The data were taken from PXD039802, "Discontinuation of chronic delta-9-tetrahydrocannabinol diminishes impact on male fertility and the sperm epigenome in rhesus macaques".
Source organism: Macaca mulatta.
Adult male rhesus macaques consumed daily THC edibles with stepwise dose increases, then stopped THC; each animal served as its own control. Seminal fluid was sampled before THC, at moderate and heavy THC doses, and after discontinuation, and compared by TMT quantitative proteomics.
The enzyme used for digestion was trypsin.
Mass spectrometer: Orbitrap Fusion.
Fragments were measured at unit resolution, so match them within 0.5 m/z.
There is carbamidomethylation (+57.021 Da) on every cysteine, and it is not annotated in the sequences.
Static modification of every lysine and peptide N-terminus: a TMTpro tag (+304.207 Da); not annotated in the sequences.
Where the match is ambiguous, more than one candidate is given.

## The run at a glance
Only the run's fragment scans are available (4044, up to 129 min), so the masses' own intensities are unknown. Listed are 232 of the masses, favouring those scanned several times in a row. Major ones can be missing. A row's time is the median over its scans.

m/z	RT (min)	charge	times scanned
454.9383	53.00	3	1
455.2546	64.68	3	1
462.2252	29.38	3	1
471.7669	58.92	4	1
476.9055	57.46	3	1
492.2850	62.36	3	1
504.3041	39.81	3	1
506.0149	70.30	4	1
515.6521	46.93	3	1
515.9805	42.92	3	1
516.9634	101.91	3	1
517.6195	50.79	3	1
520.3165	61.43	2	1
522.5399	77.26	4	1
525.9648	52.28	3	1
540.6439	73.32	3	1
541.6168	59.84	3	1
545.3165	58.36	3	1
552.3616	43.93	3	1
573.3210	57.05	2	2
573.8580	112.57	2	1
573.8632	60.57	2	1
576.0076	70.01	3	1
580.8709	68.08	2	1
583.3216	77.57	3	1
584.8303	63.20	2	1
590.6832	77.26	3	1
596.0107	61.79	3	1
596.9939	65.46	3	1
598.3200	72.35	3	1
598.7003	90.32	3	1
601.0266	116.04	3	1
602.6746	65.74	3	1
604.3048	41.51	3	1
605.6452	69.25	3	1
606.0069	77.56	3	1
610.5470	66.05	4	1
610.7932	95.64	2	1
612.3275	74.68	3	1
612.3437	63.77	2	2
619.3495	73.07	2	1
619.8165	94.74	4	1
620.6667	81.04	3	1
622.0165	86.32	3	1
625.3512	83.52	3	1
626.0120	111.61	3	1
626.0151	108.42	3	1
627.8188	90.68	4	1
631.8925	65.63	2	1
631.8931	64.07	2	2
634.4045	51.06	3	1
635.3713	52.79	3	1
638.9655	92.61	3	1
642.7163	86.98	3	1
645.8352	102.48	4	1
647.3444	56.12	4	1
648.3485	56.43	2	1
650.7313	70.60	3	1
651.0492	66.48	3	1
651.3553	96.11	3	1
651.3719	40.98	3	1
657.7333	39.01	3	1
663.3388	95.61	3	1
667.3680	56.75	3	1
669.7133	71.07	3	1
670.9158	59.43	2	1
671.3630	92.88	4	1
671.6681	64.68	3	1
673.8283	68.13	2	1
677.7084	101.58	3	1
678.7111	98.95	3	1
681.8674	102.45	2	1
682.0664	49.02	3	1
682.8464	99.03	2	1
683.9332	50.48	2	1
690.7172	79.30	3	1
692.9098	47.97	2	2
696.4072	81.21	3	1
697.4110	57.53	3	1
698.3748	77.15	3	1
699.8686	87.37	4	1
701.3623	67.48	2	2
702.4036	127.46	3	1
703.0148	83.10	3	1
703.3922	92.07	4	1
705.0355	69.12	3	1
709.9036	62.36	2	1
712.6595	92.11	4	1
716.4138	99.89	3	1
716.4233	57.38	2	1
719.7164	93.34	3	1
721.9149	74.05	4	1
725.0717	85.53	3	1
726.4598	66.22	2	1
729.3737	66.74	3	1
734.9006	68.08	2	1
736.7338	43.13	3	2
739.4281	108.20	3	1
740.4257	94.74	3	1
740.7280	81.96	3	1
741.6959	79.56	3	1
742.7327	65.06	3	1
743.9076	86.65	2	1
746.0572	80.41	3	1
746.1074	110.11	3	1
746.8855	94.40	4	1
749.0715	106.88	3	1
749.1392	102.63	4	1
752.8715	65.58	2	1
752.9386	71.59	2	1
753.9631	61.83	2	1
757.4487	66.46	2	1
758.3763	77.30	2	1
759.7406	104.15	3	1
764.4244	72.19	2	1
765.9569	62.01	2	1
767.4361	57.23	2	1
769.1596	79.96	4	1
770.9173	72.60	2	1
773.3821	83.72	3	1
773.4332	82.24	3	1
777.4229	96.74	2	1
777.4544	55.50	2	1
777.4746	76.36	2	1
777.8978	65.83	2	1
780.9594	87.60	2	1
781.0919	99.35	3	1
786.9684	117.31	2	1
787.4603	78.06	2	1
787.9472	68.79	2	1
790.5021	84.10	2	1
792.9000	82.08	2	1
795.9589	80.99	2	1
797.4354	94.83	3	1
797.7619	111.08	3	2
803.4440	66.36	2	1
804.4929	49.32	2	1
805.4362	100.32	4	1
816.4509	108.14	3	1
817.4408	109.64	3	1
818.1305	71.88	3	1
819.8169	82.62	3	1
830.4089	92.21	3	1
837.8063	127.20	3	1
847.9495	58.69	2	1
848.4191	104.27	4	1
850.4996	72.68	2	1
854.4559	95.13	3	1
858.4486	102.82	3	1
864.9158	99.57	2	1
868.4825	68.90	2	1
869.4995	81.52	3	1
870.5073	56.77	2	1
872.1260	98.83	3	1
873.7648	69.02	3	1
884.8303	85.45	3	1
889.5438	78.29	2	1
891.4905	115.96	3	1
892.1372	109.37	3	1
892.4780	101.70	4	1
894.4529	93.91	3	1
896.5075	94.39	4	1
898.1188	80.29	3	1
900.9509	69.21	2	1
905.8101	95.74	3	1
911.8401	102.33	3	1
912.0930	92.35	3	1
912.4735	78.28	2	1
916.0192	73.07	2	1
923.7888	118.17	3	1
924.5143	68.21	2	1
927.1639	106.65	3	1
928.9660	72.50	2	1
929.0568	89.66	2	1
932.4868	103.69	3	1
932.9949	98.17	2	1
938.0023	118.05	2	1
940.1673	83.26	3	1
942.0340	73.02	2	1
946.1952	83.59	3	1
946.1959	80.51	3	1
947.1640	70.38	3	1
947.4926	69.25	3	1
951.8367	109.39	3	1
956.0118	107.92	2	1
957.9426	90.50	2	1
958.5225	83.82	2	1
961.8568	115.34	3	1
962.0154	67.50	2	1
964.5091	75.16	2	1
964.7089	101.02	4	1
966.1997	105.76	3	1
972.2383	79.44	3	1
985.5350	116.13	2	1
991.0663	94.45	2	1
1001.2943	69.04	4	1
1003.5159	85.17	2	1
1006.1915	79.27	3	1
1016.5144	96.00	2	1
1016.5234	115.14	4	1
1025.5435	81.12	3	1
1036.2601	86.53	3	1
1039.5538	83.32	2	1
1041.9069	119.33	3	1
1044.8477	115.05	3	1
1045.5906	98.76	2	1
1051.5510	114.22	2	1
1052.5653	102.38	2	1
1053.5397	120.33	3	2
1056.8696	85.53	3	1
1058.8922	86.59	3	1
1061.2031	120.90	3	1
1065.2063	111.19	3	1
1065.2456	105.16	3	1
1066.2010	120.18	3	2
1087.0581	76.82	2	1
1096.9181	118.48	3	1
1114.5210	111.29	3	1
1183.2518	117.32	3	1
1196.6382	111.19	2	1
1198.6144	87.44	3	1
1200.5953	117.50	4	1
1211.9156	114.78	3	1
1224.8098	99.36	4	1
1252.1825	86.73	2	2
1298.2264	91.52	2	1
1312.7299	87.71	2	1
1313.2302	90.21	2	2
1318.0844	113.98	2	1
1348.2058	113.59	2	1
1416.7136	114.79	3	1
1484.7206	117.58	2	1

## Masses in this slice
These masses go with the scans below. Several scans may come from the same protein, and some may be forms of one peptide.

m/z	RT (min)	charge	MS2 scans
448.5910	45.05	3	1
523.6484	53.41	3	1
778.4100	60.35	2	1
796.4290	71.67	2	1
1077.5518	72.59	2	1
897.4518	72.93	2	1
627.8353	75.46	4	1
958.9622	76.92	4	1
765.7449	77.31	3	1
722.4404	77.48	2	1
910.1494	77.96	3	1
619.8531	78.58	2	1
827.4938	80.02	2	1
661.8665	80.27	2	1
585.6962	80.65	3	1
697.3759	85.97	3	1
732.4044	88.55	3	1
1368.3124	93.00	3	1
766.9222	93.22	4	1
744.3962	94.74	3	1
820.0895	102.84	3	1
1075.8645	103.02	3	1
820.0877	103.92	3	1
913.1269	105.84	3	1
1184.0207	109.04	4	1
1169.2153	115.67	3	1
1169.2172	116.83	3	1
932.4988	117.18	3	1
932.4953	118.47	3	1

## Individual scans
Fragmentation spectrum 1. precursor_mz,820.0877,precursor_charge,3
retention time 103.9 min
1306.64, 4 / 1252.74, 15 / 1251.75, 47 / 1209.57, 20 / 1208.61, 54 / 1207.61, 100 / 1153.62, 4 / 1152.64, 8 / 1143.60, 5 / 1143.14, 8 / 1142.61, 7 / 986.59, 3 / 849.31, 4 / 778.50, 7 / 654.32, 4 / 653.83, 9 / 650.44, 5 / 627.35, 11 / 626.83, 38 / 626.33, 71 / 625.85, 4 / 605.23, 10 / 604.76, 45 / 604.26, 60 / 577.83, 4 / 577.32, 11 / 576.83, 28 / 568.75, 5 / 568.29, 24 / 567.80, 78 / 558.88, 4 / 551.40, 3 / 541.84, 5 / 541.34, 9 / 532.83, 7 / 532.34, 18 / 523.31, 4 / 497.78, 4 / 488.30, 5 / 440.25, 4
Peaks accounted for:
- y4, 488.30
- a2, 523.31
- b8^2+, 541.34
- b2, 551.40
- b9^2+, 576.83
- y10^2+, 604.26
- b10^2+, 626.33
- b3, 650.44
- y11^2+, 653.83
- b5, 778.50
- b19^2+, 1142.61
- b9, 1152.64
- b9 iso1, 1153.62
- y10, 1207.61
- y10 iso1, 1208.61
- b10, 1251.75
- b10 iso1, 1252.74
- y11, 1306.64
Likeliest peptide: VFVGATDSAVPCAM[+15.9949]MLELAR (0.50) / VFVGATDSAVPCAMM[+15.9949]LELAR (0.40)
These differ only in where the modification sits.
Source protein: Glutaminyl-peptide cyclotransferase (QPCT, G7N9U7)

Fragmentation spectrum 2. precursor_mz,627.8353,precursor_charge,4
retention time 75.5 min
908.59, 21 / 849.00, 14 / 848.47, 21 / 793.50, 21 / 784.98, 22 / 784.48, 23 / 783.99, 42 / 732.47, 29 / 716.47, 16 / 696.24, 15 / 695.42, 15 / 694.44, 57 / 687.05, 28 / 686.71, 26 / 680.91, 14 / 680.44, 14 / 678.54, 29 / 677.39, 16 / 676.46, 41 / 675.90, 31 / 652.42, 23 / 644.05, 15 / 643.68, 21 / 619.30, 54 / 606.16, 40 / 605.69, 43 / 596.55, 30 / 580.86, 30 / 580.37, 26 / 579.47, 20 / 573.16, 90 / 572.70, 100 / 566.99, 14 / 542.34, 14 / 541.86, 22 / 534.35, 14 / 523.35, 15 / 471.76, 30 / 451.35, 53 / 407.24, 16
Peaks accounted for:
- b5^2+, 407.24
- y1, 451.35
- b6^2+, 471.76
- y6^2+ or y10^3+, 523.35
- b12^3+, 572.70
- y2, 580.37
- b3, 619.30
- b9^2+, 675.90
- b4, 676.46
- b4 iso1, 677.39
- y3, 694.44
- y3 iso1, 695.42
- b10^2+, 732.47
- y10^2+, 783.99
- y4, 793.50
- y11^2+, 848.47
- y5, 908.59
Likeliest peptide: SLNGHEFNFIHDVNEK (0.99)
Source protein: Lactadherin isoform a (MFGE8, G7MYS0)

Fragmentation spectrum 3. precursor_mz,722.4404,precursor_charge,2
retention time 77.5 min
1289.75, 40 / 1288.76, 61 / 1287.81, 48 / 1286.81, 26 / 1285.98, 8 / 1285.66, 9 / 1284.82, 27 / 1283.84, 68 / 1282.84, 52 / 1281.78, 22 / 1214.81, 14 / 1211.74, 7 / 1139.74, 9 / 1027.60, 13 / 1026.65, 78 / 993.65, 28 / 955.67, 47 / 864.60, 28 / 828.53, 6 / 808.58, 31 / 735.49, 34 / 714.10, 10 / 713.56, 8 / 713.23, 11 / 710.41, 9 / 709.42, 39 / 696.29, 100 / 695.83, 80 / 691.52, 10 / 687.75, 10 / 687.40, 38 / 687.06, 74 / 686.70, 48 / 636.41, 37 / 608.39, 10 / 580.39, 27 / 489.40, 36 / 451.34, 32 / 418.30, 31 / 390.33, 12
Peaks accounted for:
- a1, 390.33
- b1, 418.30
- y1, 451.34
- b2, 489.40
- y2, 580.39
- a3, 608.39
- b3, 636.41
- y3-18, 691.52
- y3, 709.42
- y3 iso1, 710.41
- p-18^2+, 713.23
- b4, 735.49
- y4, 808.58
- b5, 864.60
- y5, 955.67
- b6, 993.65
- y6, 1026.65
- y6 iso1, 1027.60
Likeliest peptide: LAFVEEK (0.99)
Source protein: Sentrin-specific protease 8 (SENP8, F6YIV2)

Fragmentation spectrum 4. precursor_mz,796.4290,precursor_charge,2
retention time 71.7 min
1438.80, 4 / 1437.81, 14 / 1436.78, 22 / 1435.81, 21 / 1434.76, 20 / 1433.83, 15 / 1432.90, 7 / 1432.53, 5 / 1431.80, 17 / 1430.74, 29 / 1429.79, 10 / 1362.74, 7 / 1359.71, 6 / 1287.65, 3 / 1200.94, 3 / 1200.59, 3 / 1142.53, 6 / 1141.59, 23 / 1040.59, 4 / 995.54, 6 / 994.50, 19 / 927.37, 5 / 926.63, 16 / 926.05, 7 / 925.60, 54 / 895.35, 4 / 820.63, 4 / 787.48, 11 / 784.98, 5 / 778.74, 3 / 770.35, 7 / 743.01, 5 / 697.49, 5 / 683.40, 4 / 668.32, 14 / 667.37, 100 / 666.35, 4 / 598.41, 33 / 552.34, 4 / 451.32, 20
Peaks accounted for:
- y1, 451.32
- b2, 552.34
- y2, 598.41
- b3, 667.37
- b3 iso1, 668.32
- y3, 697.49
- a4, 770.35
- p-18^2+, 787.48
- b5, 895.35
- y5, 925.60
- b6, 994.50
- b6 iso1, 995.54
- y6, 1040.59
- b7, 1141.59
- b7 iso1, 1142.53
- y7, 1200.59
Likeliest peptide: SCDMPVFK (0.98)
Source protein: Complement factor H (CFH, H9H3P6)

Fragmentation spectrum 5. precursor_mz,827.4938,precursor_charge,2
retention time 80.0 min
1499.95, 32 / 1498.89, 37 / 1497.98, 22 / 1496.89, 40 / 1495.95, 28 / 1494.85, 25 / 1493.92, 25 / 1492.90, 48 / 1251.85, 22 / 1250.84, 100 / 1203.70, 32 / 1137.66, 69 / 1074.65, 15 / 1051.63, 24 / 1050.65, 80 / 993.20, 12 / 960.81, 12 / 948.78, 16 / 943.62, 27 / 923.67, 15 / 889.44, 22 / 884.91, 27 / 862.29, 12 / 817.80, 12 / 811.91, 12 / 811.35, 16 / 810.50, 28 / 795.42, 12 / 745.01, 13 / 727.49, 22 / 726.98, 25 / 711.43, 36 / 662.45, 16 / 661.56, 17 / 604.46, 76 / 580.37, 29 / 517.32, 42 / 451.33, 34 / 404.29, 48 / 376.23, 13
Peaks accounted for:
- a1, 376.23
- b1, 404.29
- y1, 451.33
- b2, 517.32
- y2, 580.37
- b3, 604.46
- y3, 711.43
- b6, 943.62
- y6, 1050.65
- y6 iso1, 1051.63
- b7, 1074.65
- y7, 1137.66
- b8, 1203.70
- y8, 1250.84
- y8 iso1, 1251.85
Likeliest peptide: VISPEIMEK (0.99)
Source protein: Complement factor H (CFH, H9H3P6)

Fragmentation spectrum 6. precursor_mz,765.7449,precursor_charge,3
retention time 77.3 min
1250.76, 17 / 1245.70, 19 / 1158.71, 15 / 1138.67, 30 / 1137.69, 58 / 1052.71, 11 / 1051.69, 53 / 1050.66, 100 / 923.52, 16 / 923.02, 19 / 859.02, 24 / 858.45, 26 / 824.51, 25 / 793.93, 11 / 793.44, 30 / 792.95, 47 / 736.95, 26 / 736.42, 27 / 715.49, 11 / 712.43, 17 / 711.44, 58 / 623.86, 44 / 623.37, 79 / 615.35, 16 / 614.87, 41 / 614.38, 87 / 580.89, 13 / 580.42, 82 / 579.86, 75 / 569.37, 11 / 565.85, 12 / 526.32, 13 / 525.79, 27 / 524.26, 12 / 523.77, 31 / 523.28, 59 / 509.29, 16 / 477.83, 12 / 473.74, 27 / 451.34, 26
Compared with scan 5, the neutral mass is about 641.24 Da heavier. The peaks in common include scan 5's y1, y2, y3, y6, y7 and y8. Shifted by that mass: scan 5's b2 to 1158.71 (b7 here), b3 to 1245.70 (b8 here).
Peaks accounted for:
- y1, 451.34
- b5^2+, 473.74
- b6^2+, 523.28
- y6^2+, 525.79
- y7^2+, 569.37
- b7^2+, 579.86
- y2, 580.42
- b8-18^2+, 614.38
- b8^2+, 623.37
- y3, 711.44
- y3 iso1, 712.43
- b3, 715.49
- b10^2+, 736.42
- b11^2+, 792.95
- y4, 824.51
- b12^2+, 858.45
- b13^2+, 923.02
- y6, 1050.66
- y6 iso1, 1051.69
- y7, 1137.69
- y7 iso1, 1138.67
- b7, 1158.71
- b8, 1245.70
- y8, 1250.76
Likeliest peptide: CLHACVISPEIMEK (0.99)
Source protein: Complement factor H (CFH, H9H3P6)

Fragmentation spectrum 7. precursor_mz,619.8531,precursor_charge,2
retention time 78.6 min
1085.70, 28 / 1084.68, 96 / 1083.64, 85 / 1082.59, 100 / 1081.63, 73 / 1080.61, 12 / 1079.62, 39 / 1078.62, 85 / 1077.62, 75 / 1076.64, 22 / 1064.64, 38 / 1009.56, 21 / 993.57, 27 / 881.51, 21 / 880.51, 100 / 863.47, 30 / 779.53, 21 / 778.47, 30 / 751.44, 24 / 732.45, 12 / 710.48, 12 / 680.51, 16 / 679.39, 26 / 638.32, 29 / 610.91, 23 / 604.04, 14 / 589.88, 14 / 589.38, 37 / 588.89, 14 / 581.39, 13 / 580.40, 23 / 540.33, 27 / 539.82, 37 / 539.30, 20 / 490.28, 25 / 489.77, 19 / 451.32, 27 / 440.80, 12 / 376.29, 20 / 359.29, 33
Peaks accounted for:
- y3, 359.29
- b1, 376.29
- p-18^2+, 610.91
- b3, 638.32
- y6, 732.45
- b4, 751.44
- y7, 863.47
- b5, 880.51
- b5 iso1, 881.51
- b6, 993.57
- b7, 1064.64
Likeliest peptide: AMMLELAR (0.99)
Source protein: Glutaminyl-peptide cyclotransferase (QPCT, G7N9U7)

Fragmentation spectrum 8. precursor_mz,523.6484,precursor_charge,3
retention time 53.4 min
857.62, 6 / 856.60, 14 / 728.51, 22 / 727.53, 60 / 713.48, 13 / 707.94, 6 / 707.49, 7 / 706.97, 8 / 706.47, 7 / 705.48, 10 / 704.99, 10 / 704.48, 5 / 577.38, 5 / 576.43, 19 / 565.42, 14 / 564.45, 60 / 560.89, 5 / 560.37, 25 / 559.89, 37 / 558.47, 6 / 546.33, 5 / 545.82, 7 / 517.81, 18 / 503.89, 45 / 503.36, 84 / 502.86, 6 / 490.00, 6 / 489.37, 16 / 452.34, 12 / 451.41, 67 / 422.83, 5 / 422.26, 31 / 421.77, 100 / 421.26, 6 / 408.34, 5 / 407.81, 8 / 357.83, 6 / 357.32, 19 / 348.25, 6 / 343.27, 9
Peaks accounted for:
- b4-18^2+, 348.25
- b4^2+, 357.32
- b5^2+, 421.77
- y1, 451.41
- y1 iso1, 452.34
- b2, 489.37
- b6^2+, 503.36
- p-18^3+, 517.81
- b3-18, 558.47
- b7^2+, 559.89
- y2, 564.45
- y2 iso1, 565.42
- b3, 576.43
- b3 iso1, 577.38
- b4, 713.48
- y3, 727.53
- y3 iso1, 728.51
- y4, 856.60
- y4 iso1, 857.62
Likeliest peptide: LASHEYLK (0.99)
Source protein: Lactadherin isoform a (MFGE8, G7MYS0)

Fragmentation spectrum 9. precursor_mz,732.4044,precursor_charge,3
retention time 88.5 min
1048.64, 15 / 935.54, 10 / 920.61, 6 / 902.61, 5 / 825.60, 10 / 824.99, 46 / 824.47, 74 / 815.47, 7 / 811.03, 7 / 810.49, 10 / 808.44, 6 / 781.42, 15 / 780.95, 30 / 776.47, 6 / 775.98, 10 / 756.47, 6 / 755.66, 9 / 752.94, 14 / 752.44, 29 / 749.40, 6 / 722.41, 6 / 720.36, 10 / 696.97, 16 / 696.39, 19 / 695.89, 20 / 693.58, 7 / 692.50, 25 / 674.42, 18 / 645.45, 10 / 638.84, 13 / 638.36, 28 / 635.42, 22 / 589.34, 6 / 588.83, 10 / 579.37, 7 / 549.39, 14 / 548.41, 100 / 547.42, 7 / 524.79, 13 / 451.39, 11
Peaks accounted for:
- y1, 451.39
- y2, 548.41
- y2 iso1, 549.39
- b7^2+, 588.83
- y3, 635.42
- b8^2+, 638.36
- y4-18, 674.42
- y4, 692.50
- y4 iso1, 693.58
- b9^2+, 695.89
- b4, 749.40
- b10^2+, 752.44
- b11^2+, 780.95
- b12-18^2+, 815.47
- b12^2+, 824.47
- y6, 920.61
- b5, 935.54
- b6, 1048.64
Likeliest peptide: SNDQWLQVDLGSPK (0.99)
Source protein: Lactadherin isoform a (MFGE8, G7MYS0)

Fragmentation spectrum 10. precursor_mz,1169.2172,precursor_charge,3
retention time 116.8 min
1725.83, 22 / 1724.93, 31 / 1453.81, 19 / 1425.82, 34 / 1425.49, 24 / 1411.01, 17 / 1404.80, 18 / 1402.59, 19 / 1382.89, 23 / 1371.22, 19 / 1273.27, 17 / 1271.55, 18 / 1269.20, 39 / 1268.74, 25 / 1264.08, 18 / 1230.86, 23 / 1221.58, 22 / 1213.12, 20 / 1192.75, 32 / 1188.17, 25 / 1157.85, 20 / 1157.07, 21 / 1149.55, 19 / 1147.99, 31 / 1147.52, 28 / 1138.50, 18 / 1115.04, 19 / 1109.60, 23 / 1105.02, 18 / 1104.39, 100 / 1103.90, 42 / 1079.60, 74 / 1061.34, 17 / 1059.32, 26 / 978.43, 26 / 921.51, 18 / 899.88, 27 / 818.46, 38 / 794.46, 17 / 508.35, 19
Peaks accounted for:
- y2, 508.35
- y4, 818.46
- y5, 978.43
- y6, 1079.60
- b16-18^2+, 1147.99
- b16^2+, 1157.07
- y7, 1192.75
- b7, 1221.58
- b18^2+, 1264.08
- b9 or b20^2+, 1425.49
- b11, 1724.93
- b11 iso1, 1725.83
Likeliest peptide: LSYTCEYGFWLSEENEITCYM[+15.9949]GK isolated at M+1 (0.90)
Source protein: Complement factor H (CFH, H9H3P6)

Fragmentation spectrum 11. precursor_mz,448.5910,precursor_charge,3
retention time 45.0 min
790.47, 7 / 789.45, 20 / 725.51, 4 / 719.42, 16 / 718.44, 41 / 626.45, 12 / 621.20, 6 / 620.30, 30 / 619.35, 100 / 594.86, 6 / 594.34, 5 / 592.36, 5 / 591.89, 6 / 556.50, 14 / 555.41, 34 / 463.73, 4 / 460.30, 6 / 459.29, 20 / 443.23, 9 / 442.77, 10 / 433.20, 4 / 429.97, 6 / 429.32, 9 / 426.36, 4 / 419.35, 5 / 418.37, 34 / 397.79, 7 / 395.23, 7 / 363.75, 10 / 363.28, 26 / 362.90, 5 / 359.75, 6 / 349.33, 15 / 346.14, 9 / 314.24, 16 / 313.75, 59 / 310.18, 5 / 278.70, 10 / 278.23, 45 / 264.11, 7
Peaks accounted for:
- b2^2+, 278.23
- y5^2+, 310.18
- b3^2+, 313.75
- y3, 346.14
- y6^2+, 359.75
- b4^2+, 363.28
- y7^2+, 395.23
- b1, 418.37
- b1 iso1, 419.35
- p-18^3+, 442.77
- y4, 459.29
- y4 iso1, 460.30
- y8^2+, 463.73
- b2, 555.41
- b2 iso1, 556.50
- y5, 619.35
- y5 iso1, 620.30
- b3, 626.45
- y6, 718.44
- y6 iso1, 719.42
- b4, 725.51
- y7, 789.45
- y7 iso1, 790.47
Likeliest peptide: LHAVCINGR (0.99)
Source protein: Complement factor H (CFH, H9H3P6)

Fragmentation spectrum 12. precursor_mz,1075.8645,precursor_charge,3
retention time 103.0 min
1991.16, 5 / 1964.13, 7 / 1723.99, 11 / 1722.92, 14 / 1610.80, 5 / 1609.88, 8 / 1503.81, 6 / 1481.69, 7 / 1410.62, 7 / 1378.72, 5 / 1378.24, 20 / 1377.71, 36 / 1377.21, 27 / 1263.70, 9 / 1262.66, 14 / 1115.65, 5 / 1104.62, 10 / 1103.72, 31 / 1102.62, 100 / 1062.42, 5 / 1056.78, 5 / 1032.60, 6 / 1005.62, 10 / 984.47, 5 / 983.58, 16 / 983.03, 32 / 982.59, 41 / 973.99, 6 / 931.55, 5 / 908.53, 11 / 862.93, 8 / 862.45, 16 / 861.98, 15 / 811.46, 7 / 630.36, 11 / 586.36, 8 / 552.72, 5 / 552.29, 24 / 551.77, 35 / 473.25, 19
Peaks accounted for:
- y4, 473.25
- y10^2+, 551.77
- y5, 586.36
- y7, 811.46
- b12^2+, 861.98
- y8, 908.53
- b5, 931.55
- b14^2+, 982.59
- y9, 1005.62
- b6, 1032.60
- b15^2+, 1062.42
- y10, 1102.62
- y10 iso1, 1103.72
- y11, 1262.66
- y11 iso1, 1263.70
- b21^2+, 1377.21
- b9, 1410.62
- b10, 1481.69
- y13, 1503.81
- b11, 1609.88
- b11 iso1, 1610.80
- b12, 1722.92
- b12 iso1, 1723.99
- b14, 1964.13
Likeliest peptide: WDPEVTCSMAQIQLCPPPPQIPNSR (0.99)
Source protein: Complement factor H (CFH, H9H3P6)

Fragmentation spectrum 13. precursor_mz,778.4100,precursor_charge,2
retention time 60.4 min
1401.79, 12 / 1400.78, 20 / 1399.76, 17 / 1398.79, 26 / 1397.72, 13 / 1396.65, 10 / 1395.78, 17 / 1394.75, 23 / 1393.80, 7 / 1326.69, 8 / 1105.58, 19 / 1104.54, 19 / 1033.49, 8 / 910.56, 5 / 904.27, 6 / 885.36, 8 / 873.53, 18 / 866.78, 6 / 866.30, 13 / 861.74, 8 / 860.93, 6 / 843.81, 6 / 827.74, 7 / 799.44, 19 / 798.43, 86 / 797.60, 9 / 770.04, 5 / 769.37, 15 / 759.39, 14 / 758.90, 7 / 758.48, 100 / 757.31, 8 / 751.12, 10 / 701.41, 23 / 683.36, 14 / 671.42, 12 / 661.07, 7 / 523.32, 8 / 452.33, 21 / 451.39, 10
Peaks accounted for:
- y1, 451.39
- b1, 452.33
- b2, 523.32
- y3, 671.42
- b3, 683.36
- y4, 758.48
- p-18^2+, 769.37
- b4, 798.43
- b4 iso1, 799.44
- y5, 873.53
- b5, 885.36
- y6, 1033.49
- y7, 1104.54
- b7, 1105.58
Likeliest peptide: FACN[+0.9840]SGYK (0.99)
Source protein: Complement factor H (CFH, H9H3P6)

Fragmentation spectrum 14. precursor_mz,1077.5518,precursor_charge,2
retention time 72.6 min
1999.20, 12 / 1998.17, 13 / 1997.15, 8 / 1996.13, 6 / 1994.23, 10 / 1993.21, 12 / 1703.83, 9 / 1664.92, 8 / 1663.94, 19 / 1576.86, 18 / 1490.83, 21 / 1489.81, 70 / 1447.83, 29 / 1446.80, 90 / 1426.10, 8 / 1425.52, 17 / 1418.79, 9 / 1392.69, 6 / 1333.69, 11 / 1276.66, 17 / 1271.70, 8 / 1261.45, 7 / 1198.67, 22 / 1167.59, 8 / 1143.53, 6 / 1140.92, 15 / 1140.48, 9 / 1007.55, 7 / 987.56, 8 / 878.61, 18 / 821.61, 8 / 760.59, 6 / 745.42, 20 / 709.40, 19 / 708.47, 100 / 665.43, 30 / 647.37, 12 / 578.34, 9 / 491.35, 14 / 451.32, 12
Peaks accounted for:
- y1, 451.32
- b1, 491.35
- b2, 578.34
- b3-18, 647.37
- b3, 665.43
- y3, 708.47
- y3 iso1, 709.40
- y10^2+ or b4-17, 745.42
- y4, 821.61
- y5, 878.61
- b6, 987.56
- y6, 1007.55
- y7, 1167.59
- b8, 1276.66
- b9, 1333.69
- y9, 1392.69
- a10, 1418.79
- b10, 1446.80
- b10 iso1, 1447.83
- y10, 1489.81
- y10 iso1, 1490.83
- y11, 1576.86
- y12, 1663.94
- y12 iso1, 1664.92
- b12, 1703.83
Likeliest peptide: WSSPPQCEGLPCK (0.99)
Source protein: Complement factor H (CFH, H9H3P6)

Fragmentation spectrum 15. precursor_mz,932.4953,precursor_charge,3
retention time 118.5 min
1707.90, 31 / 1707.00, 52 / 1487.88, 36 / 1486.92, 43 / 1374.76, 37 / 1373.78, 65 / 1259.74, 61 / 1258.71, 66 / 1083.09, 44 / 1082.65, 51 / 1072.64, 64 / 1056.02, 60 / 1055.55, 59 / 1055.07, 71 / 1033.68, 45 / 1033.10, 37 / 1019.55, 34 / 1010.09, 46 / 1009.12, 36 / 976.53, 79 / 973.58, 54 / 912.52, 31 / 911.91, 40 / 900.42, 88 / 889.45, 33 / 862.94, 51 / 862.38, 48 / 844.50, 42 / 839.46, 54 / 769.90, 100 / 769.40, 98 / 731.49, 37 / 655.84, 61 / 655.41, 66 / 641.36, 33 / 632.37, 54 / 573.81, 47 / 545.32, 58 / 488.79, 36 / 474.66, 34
Peaks accounted for:
- b6^2+, 488.79
- b7^2+, 545.32
- b8^2+, 573.81
- y6, 632.37
- b9^2+, 655.41
- y7, 731.49
- b11^2+, 769.40
- b5, 839.46
- y8, 844.50
- b13^2+, 862.38
- b14^2+, 911.91
- y9, 973.58
- b6 or b15^2+, 976.53
- b16^2+, 1033.10
- y10, 1072.64
- b17^2+, 1082.65
- y12, 1258.71
- y12 iso1, 1259.74
- y13, 1373.78
- y13 iso1, 1374.76
- y14, 1486.92
- y14 iso1, 1487.88
- y16, 1707.00
- y16 iso1, 1707.90
Likeliest peptide: AVCGFHLGYLDGEVELVTGVVTR (0.99)
Source protein: Synaptic vesicle membrane protein VAT-1 homolog (VAT1, Q3I1S1)

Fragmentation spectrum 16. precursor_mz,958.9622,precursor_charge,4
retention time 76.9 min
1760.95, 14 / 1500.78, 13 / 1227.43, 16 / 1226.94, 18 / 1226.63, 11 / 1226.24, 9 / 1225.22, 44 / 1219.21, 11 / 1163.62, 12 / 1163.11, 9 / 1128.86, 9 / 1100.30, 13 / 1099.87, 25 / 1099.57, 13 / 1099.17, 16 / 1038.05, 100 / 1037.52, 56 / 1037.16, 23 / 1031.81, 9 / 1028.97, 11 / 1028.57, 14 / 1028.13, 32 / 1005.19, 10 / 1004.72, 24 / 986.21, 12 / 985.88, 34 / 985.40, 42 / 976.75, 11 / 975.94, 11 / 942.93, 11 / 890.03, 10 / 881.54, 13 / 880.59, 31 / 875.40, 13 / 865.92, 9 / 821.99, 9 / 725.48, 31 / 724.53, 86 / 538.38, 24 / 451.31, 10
Peaks accounted for:
- y1, 451.31
- y2, 538.38
- y3, 724.53
- y3 iso1, 725.48
- y5, 880.59
- y5 iso1, 881.54
- b10^2+, 890.03
- b12^2+, 975.94
- b20^3+, 985.40
- y15^2+, 1028.13
- b22^3+, 1037.52
- b23^3+, 1099.57
- b15^2+, 1163.11
- b10-18, 1760.95
Likeliest peptide: FACNSGYKIEGDNEMHCSEDGVWSK (0.90)
Source protein: Complement factor H (CFH, H9H3P6)

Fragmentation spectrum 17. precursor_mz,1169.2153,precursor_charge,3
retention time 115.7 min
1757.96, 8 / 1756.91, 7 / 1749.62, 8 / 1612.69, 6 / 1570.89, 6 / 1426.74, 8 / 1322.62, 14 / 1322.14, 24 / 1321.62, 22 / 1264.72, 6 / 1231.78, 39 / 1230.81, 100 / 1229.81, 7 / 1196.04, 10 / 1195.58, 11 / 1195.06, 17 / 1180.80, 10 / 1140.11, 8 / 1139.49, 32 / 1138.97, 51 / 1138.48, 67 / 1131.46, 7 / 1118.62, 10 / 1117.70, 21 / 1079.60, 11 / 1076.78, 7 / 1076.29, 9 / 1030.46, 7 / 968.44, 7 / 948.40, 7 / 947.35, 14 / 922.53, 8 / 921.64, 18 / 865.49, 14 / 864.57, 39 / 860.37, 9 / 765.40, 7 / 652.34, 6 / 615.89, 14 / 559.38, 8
Peaks accounted for:
- y6, 1079.60
- b18^2+, 1264.72
- y8, 1321.62
Likeliest peptide: LSYTCEYGFWLSEEN[+0.9840]EITCYM[+15.9949]GK (0.35) / LSYTCEYGFWLSEENEITCYM[+15.9949]GK isolated at M+1 (0.25) / another sequence or form (0.40)
Either deamidation, or the instrument picked a heavier isotope.
Source protein: Complement factor H (CFH, H9H3P6), if the peptide is right

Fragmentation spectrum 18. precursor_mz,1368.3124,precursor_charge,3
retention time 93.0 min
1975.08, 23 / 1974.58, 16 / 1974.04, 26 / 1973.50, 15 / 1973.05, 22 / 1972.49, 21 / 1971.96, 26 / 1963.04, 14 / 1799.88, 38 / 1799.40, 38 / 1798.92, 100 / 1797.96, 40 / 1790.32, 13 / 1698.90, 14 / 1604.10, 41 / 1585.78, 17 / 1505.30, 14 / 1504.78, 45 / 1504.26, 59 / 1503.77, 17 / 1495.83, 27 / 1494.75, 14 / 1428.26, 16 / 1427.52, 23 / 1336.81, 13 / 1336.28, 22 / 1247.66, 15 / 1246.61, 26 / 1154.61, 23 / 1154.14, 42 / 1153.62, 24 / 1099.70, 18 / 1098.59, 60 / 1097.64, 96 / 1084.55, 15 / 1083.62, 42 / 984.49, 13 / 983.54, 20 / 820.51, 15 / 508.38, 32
Peaks accounted for: no assignments
Likeliest peptide: unassigned

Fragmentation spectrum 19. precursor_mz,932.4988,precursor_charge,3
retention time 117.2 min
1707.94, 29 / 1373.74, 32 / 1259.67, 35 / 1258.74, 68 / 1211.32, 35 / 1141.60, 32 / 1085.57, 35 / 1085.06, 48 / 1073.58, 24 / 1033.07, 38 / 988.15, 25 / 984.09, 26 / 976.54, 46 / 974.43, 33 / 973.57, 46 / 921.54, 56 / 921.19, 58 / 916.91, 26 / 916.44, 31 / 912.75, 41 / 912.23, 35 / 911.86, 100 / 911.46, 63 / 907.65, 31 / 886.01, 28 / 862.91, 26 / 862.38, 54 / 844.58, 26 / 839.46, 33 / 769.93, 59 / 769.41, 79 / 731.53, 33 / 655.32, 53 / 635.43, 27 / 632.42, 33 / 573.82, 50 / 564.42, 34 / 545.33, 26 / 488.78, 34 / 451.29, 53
The same precursor as scan 15. The peaks in common include that scan's b14^2+, b16^2+, y6, y7, y8, y9, y12 and y13.
Peaks accounted for:
- b6^2+, 488.78
- b7^2+, 545.33
- b8^2+, 573.82
- y6, 632.42
- b3, 635.43
- b9^2+, 655.32
- y7, 731.53
- b11^2+, 769.41
- b5, 839.46
- y8, 844.58
- b13^2+, 862.38
- b14^2+, 911.86
- y9, 973.57
- y9 iso1, 974.43
- b6 or b15^2+, 976.54
- b16^2+, 1033.07
- b17-18^2+, 1073.58
- b20^2+, 1211.32
- y12, 1258.74
- y12 iso1, 1259.67
- y13, 1373.74
Likeliest peptide: AVCGFHLGYLDGEVELVTGVVTR (0.99)
Source protein: Synaptic vesicle membrane protein VAT-1 homolog (VAT1, Q3I1S1)

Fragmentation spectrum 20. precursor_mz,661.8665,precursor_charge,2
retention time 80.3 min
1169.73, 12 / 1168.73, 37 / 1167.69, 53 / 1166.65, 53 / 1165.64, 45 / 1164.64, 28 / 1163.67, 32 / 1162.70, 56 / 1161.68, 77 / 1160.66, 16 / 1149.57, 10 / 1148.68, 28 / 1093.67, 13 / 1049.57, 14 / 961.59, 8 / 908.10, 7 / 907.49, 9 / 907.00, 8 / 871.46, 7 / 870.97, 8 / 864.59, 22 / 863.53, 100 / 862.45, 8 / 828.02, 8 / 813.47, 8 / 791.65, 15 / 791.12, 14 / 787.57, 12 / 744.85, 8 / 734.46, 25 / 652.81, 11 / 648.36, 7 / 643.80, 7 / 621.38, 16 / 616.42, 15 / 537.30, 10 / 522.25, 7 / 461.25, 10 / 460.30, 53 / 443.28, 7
Peaks accounted for:
- y3-17, 443.28
- y3, 460.30
- y3 iso1, 461.25
- b2, 522.25
- b3, 621.38
- p-18^2+, 652.81
- b4, 734.46
- b5, 863.53
- b5 iso1, 864.59
- y7, 961.59
- b6, 1049.57
- b7, 1148.68
- b7 iso1, 1149.57
Likeliest peptide: GCVLEWVR (0.99)
Source protein: Phospholipase B-like (PLBD2, A0A5F7ZMA3)

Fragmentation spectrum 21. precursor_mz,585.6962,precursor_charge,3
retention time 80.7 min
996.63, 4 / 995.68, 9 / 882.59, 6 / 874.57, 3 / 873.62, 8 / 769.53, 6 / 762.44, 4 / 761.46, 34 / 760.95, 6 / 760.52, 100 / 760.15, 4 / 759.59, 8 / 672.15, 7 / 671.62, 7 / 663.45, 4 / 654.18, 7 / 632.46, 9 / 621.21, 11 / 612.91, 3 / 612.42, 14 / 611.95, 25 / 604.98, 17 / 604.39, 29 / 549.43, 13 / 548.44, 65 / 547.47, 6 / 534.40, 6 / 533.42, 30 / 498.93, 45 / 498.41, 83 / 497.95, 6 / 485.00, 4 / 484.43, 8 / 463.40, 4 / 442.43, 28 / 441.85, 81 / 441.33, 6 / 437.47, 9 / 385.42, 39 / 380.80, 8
Peaks accounted for:
- y4^2+, 380.80
- b4^2+, 385.42
- y5^2+, 437.47
- b5^2+, 441.85
- y6-18^2+, 485.00
- b6^2+, 498.41
- b2, 533.42
- b2 iso1, 534.40
- y2, 548.44
- y2 iso1, 549.43
- b8^2+ or a3, 604.39
- y8^2+, 611.95
- b3, 632.46
- y3, 663.45
- y4, 760.52
- b4, 769.53
- y5, 873.62
- y5 iso1, 874.57
- b5, 882.59
- b6, 995.68
- b6 iso1, 996.63
Likeliest peptide: IDVHLLPDPK (0.99)
Source protein: Complement factor H (CFH, H9H3P6)

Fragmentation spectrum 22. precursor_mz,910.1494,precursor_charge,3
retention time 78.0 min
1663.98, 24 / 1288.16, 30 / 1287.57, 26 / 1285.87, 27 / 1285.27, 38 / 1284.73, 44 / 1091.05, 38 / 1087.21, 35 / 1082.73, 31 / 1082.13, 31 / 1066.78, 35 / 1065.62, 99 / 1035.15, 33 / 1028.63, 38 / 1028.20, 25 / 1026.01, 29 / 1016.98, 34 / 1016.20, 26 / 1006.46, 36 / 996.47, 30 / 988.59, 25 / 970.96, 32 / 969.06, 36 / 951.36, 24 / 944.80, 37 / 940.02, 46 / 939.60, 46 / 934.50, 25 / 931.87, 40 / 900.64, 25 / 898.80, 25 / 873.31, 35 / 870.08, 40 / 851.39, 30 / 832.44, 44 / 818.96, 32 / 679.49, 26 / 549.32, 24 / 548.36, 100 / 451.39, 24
Peaks accounted for:
- y1, 451.39
- y2, 548.36
- y2 iso1, 549.32
- b3, 679.49
- b12^2+, 832.44
- b5, 851.39
- b14-18^2+, 900.64
- b6-18, 934.50
- y14^2+, 939.60
- y7, 1065.62
- y7 iso1, 1066.78
- b17-18^2+, 1082.13
- b17^2+, 1091.05
- b12, 1663.98
Likeliest peptide: FVQGN[+0.9840]TVEVSCHPGYSLPK (0.70) / FVQ[+0.9840]GNTVEVSCHPGYSLPK (0.10) / another sequence or form (0.20)
These differ only in where the modification sits.
Source protein: Complement factor H (CFH, H9H3P6), if the peptide is right

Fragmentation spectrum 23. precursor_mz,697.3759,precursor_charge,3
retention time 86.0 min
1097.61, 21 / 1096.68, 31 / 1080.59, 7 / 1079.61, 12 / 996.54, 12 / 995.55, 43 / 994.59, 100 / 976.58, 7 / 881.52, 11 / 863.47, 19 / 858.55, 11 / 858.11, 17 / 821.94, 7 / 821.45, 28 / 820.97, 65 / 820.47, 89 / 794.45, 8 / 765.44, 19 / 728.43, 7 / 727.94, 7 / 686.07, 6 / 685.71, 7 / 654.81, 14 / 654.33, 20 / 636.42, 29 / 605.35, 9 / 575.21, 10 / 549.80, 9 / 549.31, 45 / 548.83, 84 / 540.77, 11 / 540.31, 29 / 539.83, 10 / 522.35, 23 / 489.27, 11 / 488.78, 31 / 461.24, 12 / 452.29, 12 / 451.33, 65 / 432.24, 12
Peaks accounted for:
- y1, 451.33
- y1 iso1, 452.29
- b6-18^2+, 488.78
- y2, 522.35
- y7-18^2+, 539.83
- y7^2+, 548.83
- y8^2+, 605.35
- y3, 636.42
- b9-18^2+, 654.33
- b10^2+, 727.94
- y4, 765.44
- b4, 794.45
- b12^2+, 820.47
- b5-18, 863.47
- b5, 881.52
- b6-18, 976.58
- b6, 994.59
- b6 iso1, 995.55
- y7-17, 1079.61
- y7-17 iso1, 1080.59
- y7, 1096.68
- y7 iso1, 1097.61
Likeliest peptide: TDCLSLPSFENAK (0.99)
Source protein: Complement factor H (CFH, H9H3P6)

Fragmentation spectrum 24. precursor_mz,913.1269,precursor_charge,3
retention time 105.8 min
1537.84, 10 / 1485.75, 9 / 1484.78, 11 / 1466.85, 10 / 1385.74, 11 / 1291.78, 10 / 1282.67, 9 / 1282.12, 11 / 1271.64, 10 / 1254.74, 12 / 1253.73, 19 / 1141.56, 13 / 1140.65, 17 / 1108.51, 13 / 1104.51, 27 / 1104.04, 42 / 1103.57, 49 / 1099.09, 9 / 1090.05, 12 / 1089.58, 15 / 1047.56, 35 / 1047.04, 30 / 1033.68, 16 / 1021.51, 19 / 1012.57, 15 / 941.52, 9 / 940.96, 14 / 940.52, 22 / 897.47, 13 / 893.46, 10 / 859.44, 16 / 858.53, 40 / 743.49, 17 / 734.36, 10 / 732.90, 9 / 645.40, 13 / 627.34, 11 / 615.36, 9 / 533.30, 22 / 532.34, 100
Peaks accounted for:
- y4, 532.34
- y4 iso1, 533.30
- b2, 615.36
- y5, 645.40
- b3, 743.49
- b4, 858.53
- b4 iso1, 859.44
- y7, 897.47
- y16^2+, 940.52
- y8, 1012.57
- b5, 1021.51
- b15^2+, 1047.04
- b16^2+, 1103.57
- b6, 1108.51
- y9, 1140.65
- y9 iso1, 1141.56
- y10, 1253.73
- y10 iso1, 1254.74
- b7, 1271.64
- b19^2+, 1282.12
- b9, 1385.74
- y13, 1466.85
- b10, 1484.78
- b10 iso1, 1485.75
Likeliest peptide: YFQN[+0.9840]YSYGGVIQDDHIPFLR (0.95)
Source protein: Glutaminyl-peptide cyclotransferase (QPCT, G7N9U7)

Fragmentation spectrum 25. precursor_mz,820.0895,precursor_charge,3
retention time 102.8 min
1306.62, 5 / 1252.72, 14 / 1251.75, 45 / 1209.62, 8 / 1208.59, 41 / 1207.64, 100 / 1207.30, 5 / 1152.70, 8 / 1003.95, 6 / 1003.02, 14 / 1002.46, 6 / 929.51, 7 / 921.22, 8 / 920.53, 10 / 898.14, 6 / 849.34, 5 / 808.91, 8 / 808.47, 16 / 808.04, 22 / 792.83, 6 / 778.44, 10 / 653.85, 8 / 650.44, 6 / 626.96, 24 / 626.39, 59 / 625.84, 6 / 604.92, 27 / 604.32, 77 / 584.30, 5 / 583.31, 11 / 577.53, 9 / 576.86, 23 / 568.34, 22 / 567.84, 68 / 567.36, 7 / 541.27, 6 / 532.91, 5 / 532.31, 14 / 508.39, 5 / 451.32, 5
Peaks accounted for:
- b9^2+, 576.86
- y5-18, 583.31
- y10^2+, 604.32
- b10^2+, 626.39
- b3, 650.44
- y11^2+, 653.85
- b5, 778.44
- b15-18^2+, 920.53
- b15^2+, 929.51
- b9, 1152.70
- y10, 1207.64
- y10 iso1, 1208.59
- b10, 1251.75
- b10 iso1, 1252.72
- y11, 1306.62
Likeliest peptide: VFVGATDSAVPCAM[+15.9949]MLELAR (0.30) / VFVGATDSAVPCAMM[+15.9949]LELAR (0.30) / another sequence or form (0.40)
These differ only in where the modification sits.
Source protein: Glutaminyl-peptide cyclotransferase (QPCT, G7N9U7), if the peptide is right

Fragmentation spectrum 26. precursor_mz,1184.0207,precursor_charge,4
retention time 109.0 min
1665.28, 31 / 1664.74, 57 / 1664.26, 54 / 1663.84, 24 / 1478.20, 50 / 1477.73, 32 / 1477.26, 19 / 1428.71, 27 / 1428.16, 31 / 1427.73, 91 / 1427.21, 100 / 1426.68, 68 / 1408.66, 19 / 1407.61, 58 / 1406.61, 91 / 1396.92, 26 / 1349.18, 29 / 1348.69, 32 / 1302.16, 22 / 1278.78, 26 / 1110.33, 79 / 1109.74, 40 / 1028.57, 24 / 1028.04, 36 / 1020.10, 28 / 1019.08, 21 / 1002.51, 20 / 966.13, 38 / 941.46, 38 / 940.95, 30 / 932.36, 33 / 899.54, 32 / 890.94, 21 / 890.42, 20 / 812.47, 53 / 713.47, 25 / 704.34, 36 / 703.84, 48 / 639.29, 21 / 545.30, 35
Peaks accounted for:
- y4, 545.30
- b7^2+, 639.29
- b8^2+, 703.84
- y7, 812.47
- b11^2+ or y22^3+, 890.42
- y8, 899.54
- b12^2+, 940.95
- b5, 1002.51
- y26^3+, 1028.57
- y28^3+, 1109.74
- b28^3+, 1278.78
- b32^3+, 1396.92
- b8, 1406.61
- b8 iso1, 1407.61
- y24^2+, 1426.68
- y25^2+, 1477.26
- y28^2+, 1663.84
Likeliest peptide: HFSYYCDEPFETPSGSYWDYIHCTQDGWSPAVPCLR isolated at M+1 (0.55) / HFSYYCDEPFETPSGSYWDYIHCTQ[+0.9840]DGWSPAVPCLR (0.25) / another sequence or form (0.20)
Either deamidation, or the instrument picked a heavier isotope.
Source protein: Complement factor H (CFH, H9H3P6), if the peptide is right

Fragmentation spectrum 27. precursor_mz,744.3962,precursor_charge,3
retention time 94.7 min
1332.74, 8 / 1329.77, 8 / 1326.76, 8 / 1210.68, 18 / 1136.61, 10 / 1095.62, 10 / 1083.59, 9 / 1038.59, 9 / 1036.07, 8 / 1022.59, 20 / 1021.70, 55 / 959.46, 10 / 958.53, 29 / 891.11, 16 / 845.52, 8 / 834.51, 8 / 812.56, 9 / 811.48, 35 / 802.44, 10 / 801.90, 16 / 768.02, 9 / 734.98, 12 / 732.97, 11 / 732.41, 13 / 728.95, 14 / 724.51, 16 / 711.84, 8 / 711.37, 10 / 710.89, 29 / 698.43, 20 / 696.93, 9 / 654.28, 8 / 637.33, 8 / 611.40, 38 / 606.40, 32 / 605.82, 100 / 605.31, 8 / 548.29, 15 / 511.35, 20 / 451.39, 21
Peaks accounted for:
- y1, 451.39
- y6^2+, 511.35
- b6^2+, 548.29
- b7^2+, 605.82
- y2, 611.40
- y8^2+, 637.33
- b8^2+, 654.28
- b3, 698.43
- b9^2+, 710.89
- y3, 724.51
- y4, 811.48
- y4 iso1, 812.56
- b4, 845.52
- b12^2+, 891.11
- b5, 958.53
- b5 iso1, 959.46
- y6, 1021.70
- y6 iso1, 1022.59
- b6, 1095.62
- y7, 1136.61
- b7, 1210.68
Likeliest peptide: YN[+0.9840]DFLHDPLSLCK (0.90)
Source protein: Phospholipase B-like (PLBD2, A0A5F7ZMA3)

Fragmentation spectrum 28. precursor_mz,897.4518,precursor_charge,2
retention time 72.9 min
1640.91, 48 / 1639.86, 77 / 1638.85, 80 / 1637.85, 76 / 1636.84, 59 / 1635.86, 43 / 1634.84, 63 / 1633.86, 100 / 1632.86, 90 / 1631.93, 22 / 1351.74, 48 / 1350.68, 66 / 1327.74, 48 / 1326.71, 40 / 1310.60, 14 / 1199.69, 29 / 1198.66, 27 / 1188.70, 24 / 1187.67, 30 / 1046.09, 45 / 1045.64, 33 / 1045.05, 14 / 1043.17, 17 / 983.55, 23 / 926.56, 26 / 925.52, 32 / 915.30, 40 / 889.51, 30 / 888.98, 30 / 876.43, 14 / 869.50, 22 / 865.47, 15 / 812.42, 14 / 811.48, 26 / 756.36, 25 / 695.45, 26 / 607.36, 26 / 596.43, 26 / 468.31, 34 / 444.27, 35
Peaks accounted for:
- y4, 444.27
- b1, 468.31
- b2, 596.43
- y5, 607.36
- b3, 756.36
- y7, 811.48
- y7 iso1, 812.42
- b4, 869.50
- y8, 925.52
- b5, 983.55
- b7, 1187.67
- b7 iso1, 1188.70
- y10, 1198.66
- y11, 1326.71
- b8, 1350.68
- b8 iso1, 1351.74
Likeliest peptide: YQCINGFYPATR (0.99)
Source protein: Complement factor H (CFH, H9H3P6)

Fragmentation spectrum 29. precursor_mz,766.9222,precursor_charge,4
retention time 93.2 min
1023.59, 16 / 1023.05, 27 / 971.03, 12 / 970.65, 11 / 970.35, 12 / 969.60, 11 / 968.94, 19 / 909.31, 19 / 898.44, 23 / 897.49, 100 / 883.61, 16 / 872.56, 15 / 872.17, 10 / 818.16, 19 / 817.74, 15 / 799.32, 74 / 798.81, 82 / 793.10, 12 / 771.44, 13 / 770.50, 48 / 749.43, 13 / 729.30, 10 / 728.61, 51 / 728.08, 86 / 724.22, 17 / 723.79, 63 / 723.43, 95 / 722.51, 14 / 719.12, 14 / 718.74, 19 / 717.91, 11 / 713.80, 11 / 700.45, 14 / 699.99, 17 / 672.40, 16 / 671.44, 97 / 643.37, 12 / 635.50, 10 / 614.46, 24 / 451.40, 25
Peaks accounted for:
- y1, 451.40
- y2, 614.46
- y3, 671.44
- y3 iso1, 672.40
- y13^3+, 723.43
- b13^3+, 728.08
- y4, 770.50
- y4 iso1, 771.44
- b15^3+, 798.81
- y5, 883.61
- b5, 897.49
- b5 iso1, 898.44
- b12^2+, 1023.05
Likeliest peptide: EQGYDPFKEDLNHLVGYK (0.90)
Source protein: Nucleotide triphosphate diphosphatase NUDT15 (NUDT15, I0FT36)

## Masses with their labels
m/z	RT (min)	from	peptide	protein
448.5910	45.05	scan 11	LHAVCINGR	CFH
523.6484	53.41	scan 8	LASHEYLK	MFGE8
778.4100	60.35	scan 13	FACN[+0.9840]SGYK	CFH
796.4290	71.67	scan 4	SCDMPVFK	CFH
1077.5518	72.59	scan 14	WSSPPQCEGLPCK	CFH
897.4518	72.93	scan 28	YQCINGFYPATR	CFH
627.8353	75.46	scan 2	SLNGHEFNFIHDVNEK	MFGE8
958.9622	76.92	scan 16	FACNSGYKIEGDNEMHCSEDGVWSK	CFH
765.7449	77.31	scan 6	CLHACVISPEIMEK	CFH
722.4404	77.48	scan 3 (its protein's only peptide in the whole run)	LAFVEEK	SENP8 (rests on one peptide)
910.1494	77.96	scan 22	FVQGN[+0.9840]TVEVSCHPGYSLPK (uncertain)	CFH, if the peptide is right
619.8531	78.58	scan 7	AMMLELAR	QPCT
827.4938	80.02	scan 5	VISPEIMEK	CFH
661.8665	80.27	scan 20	GCVLEWVR	PLBD2
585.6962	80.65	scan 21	IDVHLLPDPK	CFH
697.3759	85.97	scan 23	TDCLSLPSFENAK	CFH
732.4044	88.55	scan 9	SNDQWLQVDLGSPK	MFGE8
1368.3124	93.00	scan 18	unassigned	-
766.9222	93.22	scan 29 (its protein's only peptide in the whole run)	EQGYDPFKEDLNHLVGYK	NUDT15 (rests on one peptide)
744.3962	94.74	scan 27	YN[+0.9840]DFLHDPLSLCK	PLBD2
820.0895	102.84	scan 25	VFVGATDSAVPCAM[+15.9949]MLELAR (only a guess)	QPCT, if the peptide is right
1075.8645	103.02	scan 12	WDPEVTCSMAQIQLCPPPPQIPNSR	CFH
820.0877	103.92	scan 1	VFVGATDSAVPCAM[+15.9949]MLELAR (site uncertain)	QPCT
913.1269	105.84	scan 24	YFQN[+0.9840]YSYGGVIQDDHIPFLR	QPCT
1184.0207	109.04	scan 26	HFSYYCDEPFETPSGSYWDYIHCTQDGWSPAVPCLR isolated at M+1 (uncertain)	CFH, if the peptide is right
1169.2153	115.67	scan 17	LSYTCEYGFWLSEEN[+0.9840]EITCYM[+15.9949]GK (only a guess)	CFH, if the peptide is right
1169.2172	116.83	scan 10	LSYTCEYGFWLSEENEITCYM[+15.9949]GK isolated at M+1	CFH
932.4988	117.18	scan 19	AVCGFHLGYLDGEVELVTGVVTR	VAT1
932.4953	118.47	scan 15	AVCGFHLGYLDGEVELVTGVVTR	VAT1

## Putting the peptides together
- Scans 1, 7 and 24: 3 peptides of Glutaminyl-peptide cyclotransferase (QPCT, G7N9U7). These scans cover residues 153-172 and 293-312 of its 361 residues. Scan 25 may belong here too.
- Scans 2, 8 and 9: 3 peptides of Lactadherin isoform a (MFGE8, G7MYS0). These scans cover residues 149-156, 163-178 and 284-297 of its 387 residues.
- Scans 4, 5, 6, 10, 11, 12, 13, 14, 16, 21, 23 and 28: 12 peptides of Complement factor H (CFH, H9H3P6). These scans cover residues 176-200, 292-303, 508-515, 574-583, 788-821, 897-932, 987-999 and 1163-1176 of its 1235 residues. Scans 17, 22 and 26 may belong here too.
- Scans 20 and 27: 2 peptides of Phospholipase B-like (PLBD2, A0A5F7ZMA3). These scans cover residues 341-348 and 481-493 of its 653 residues.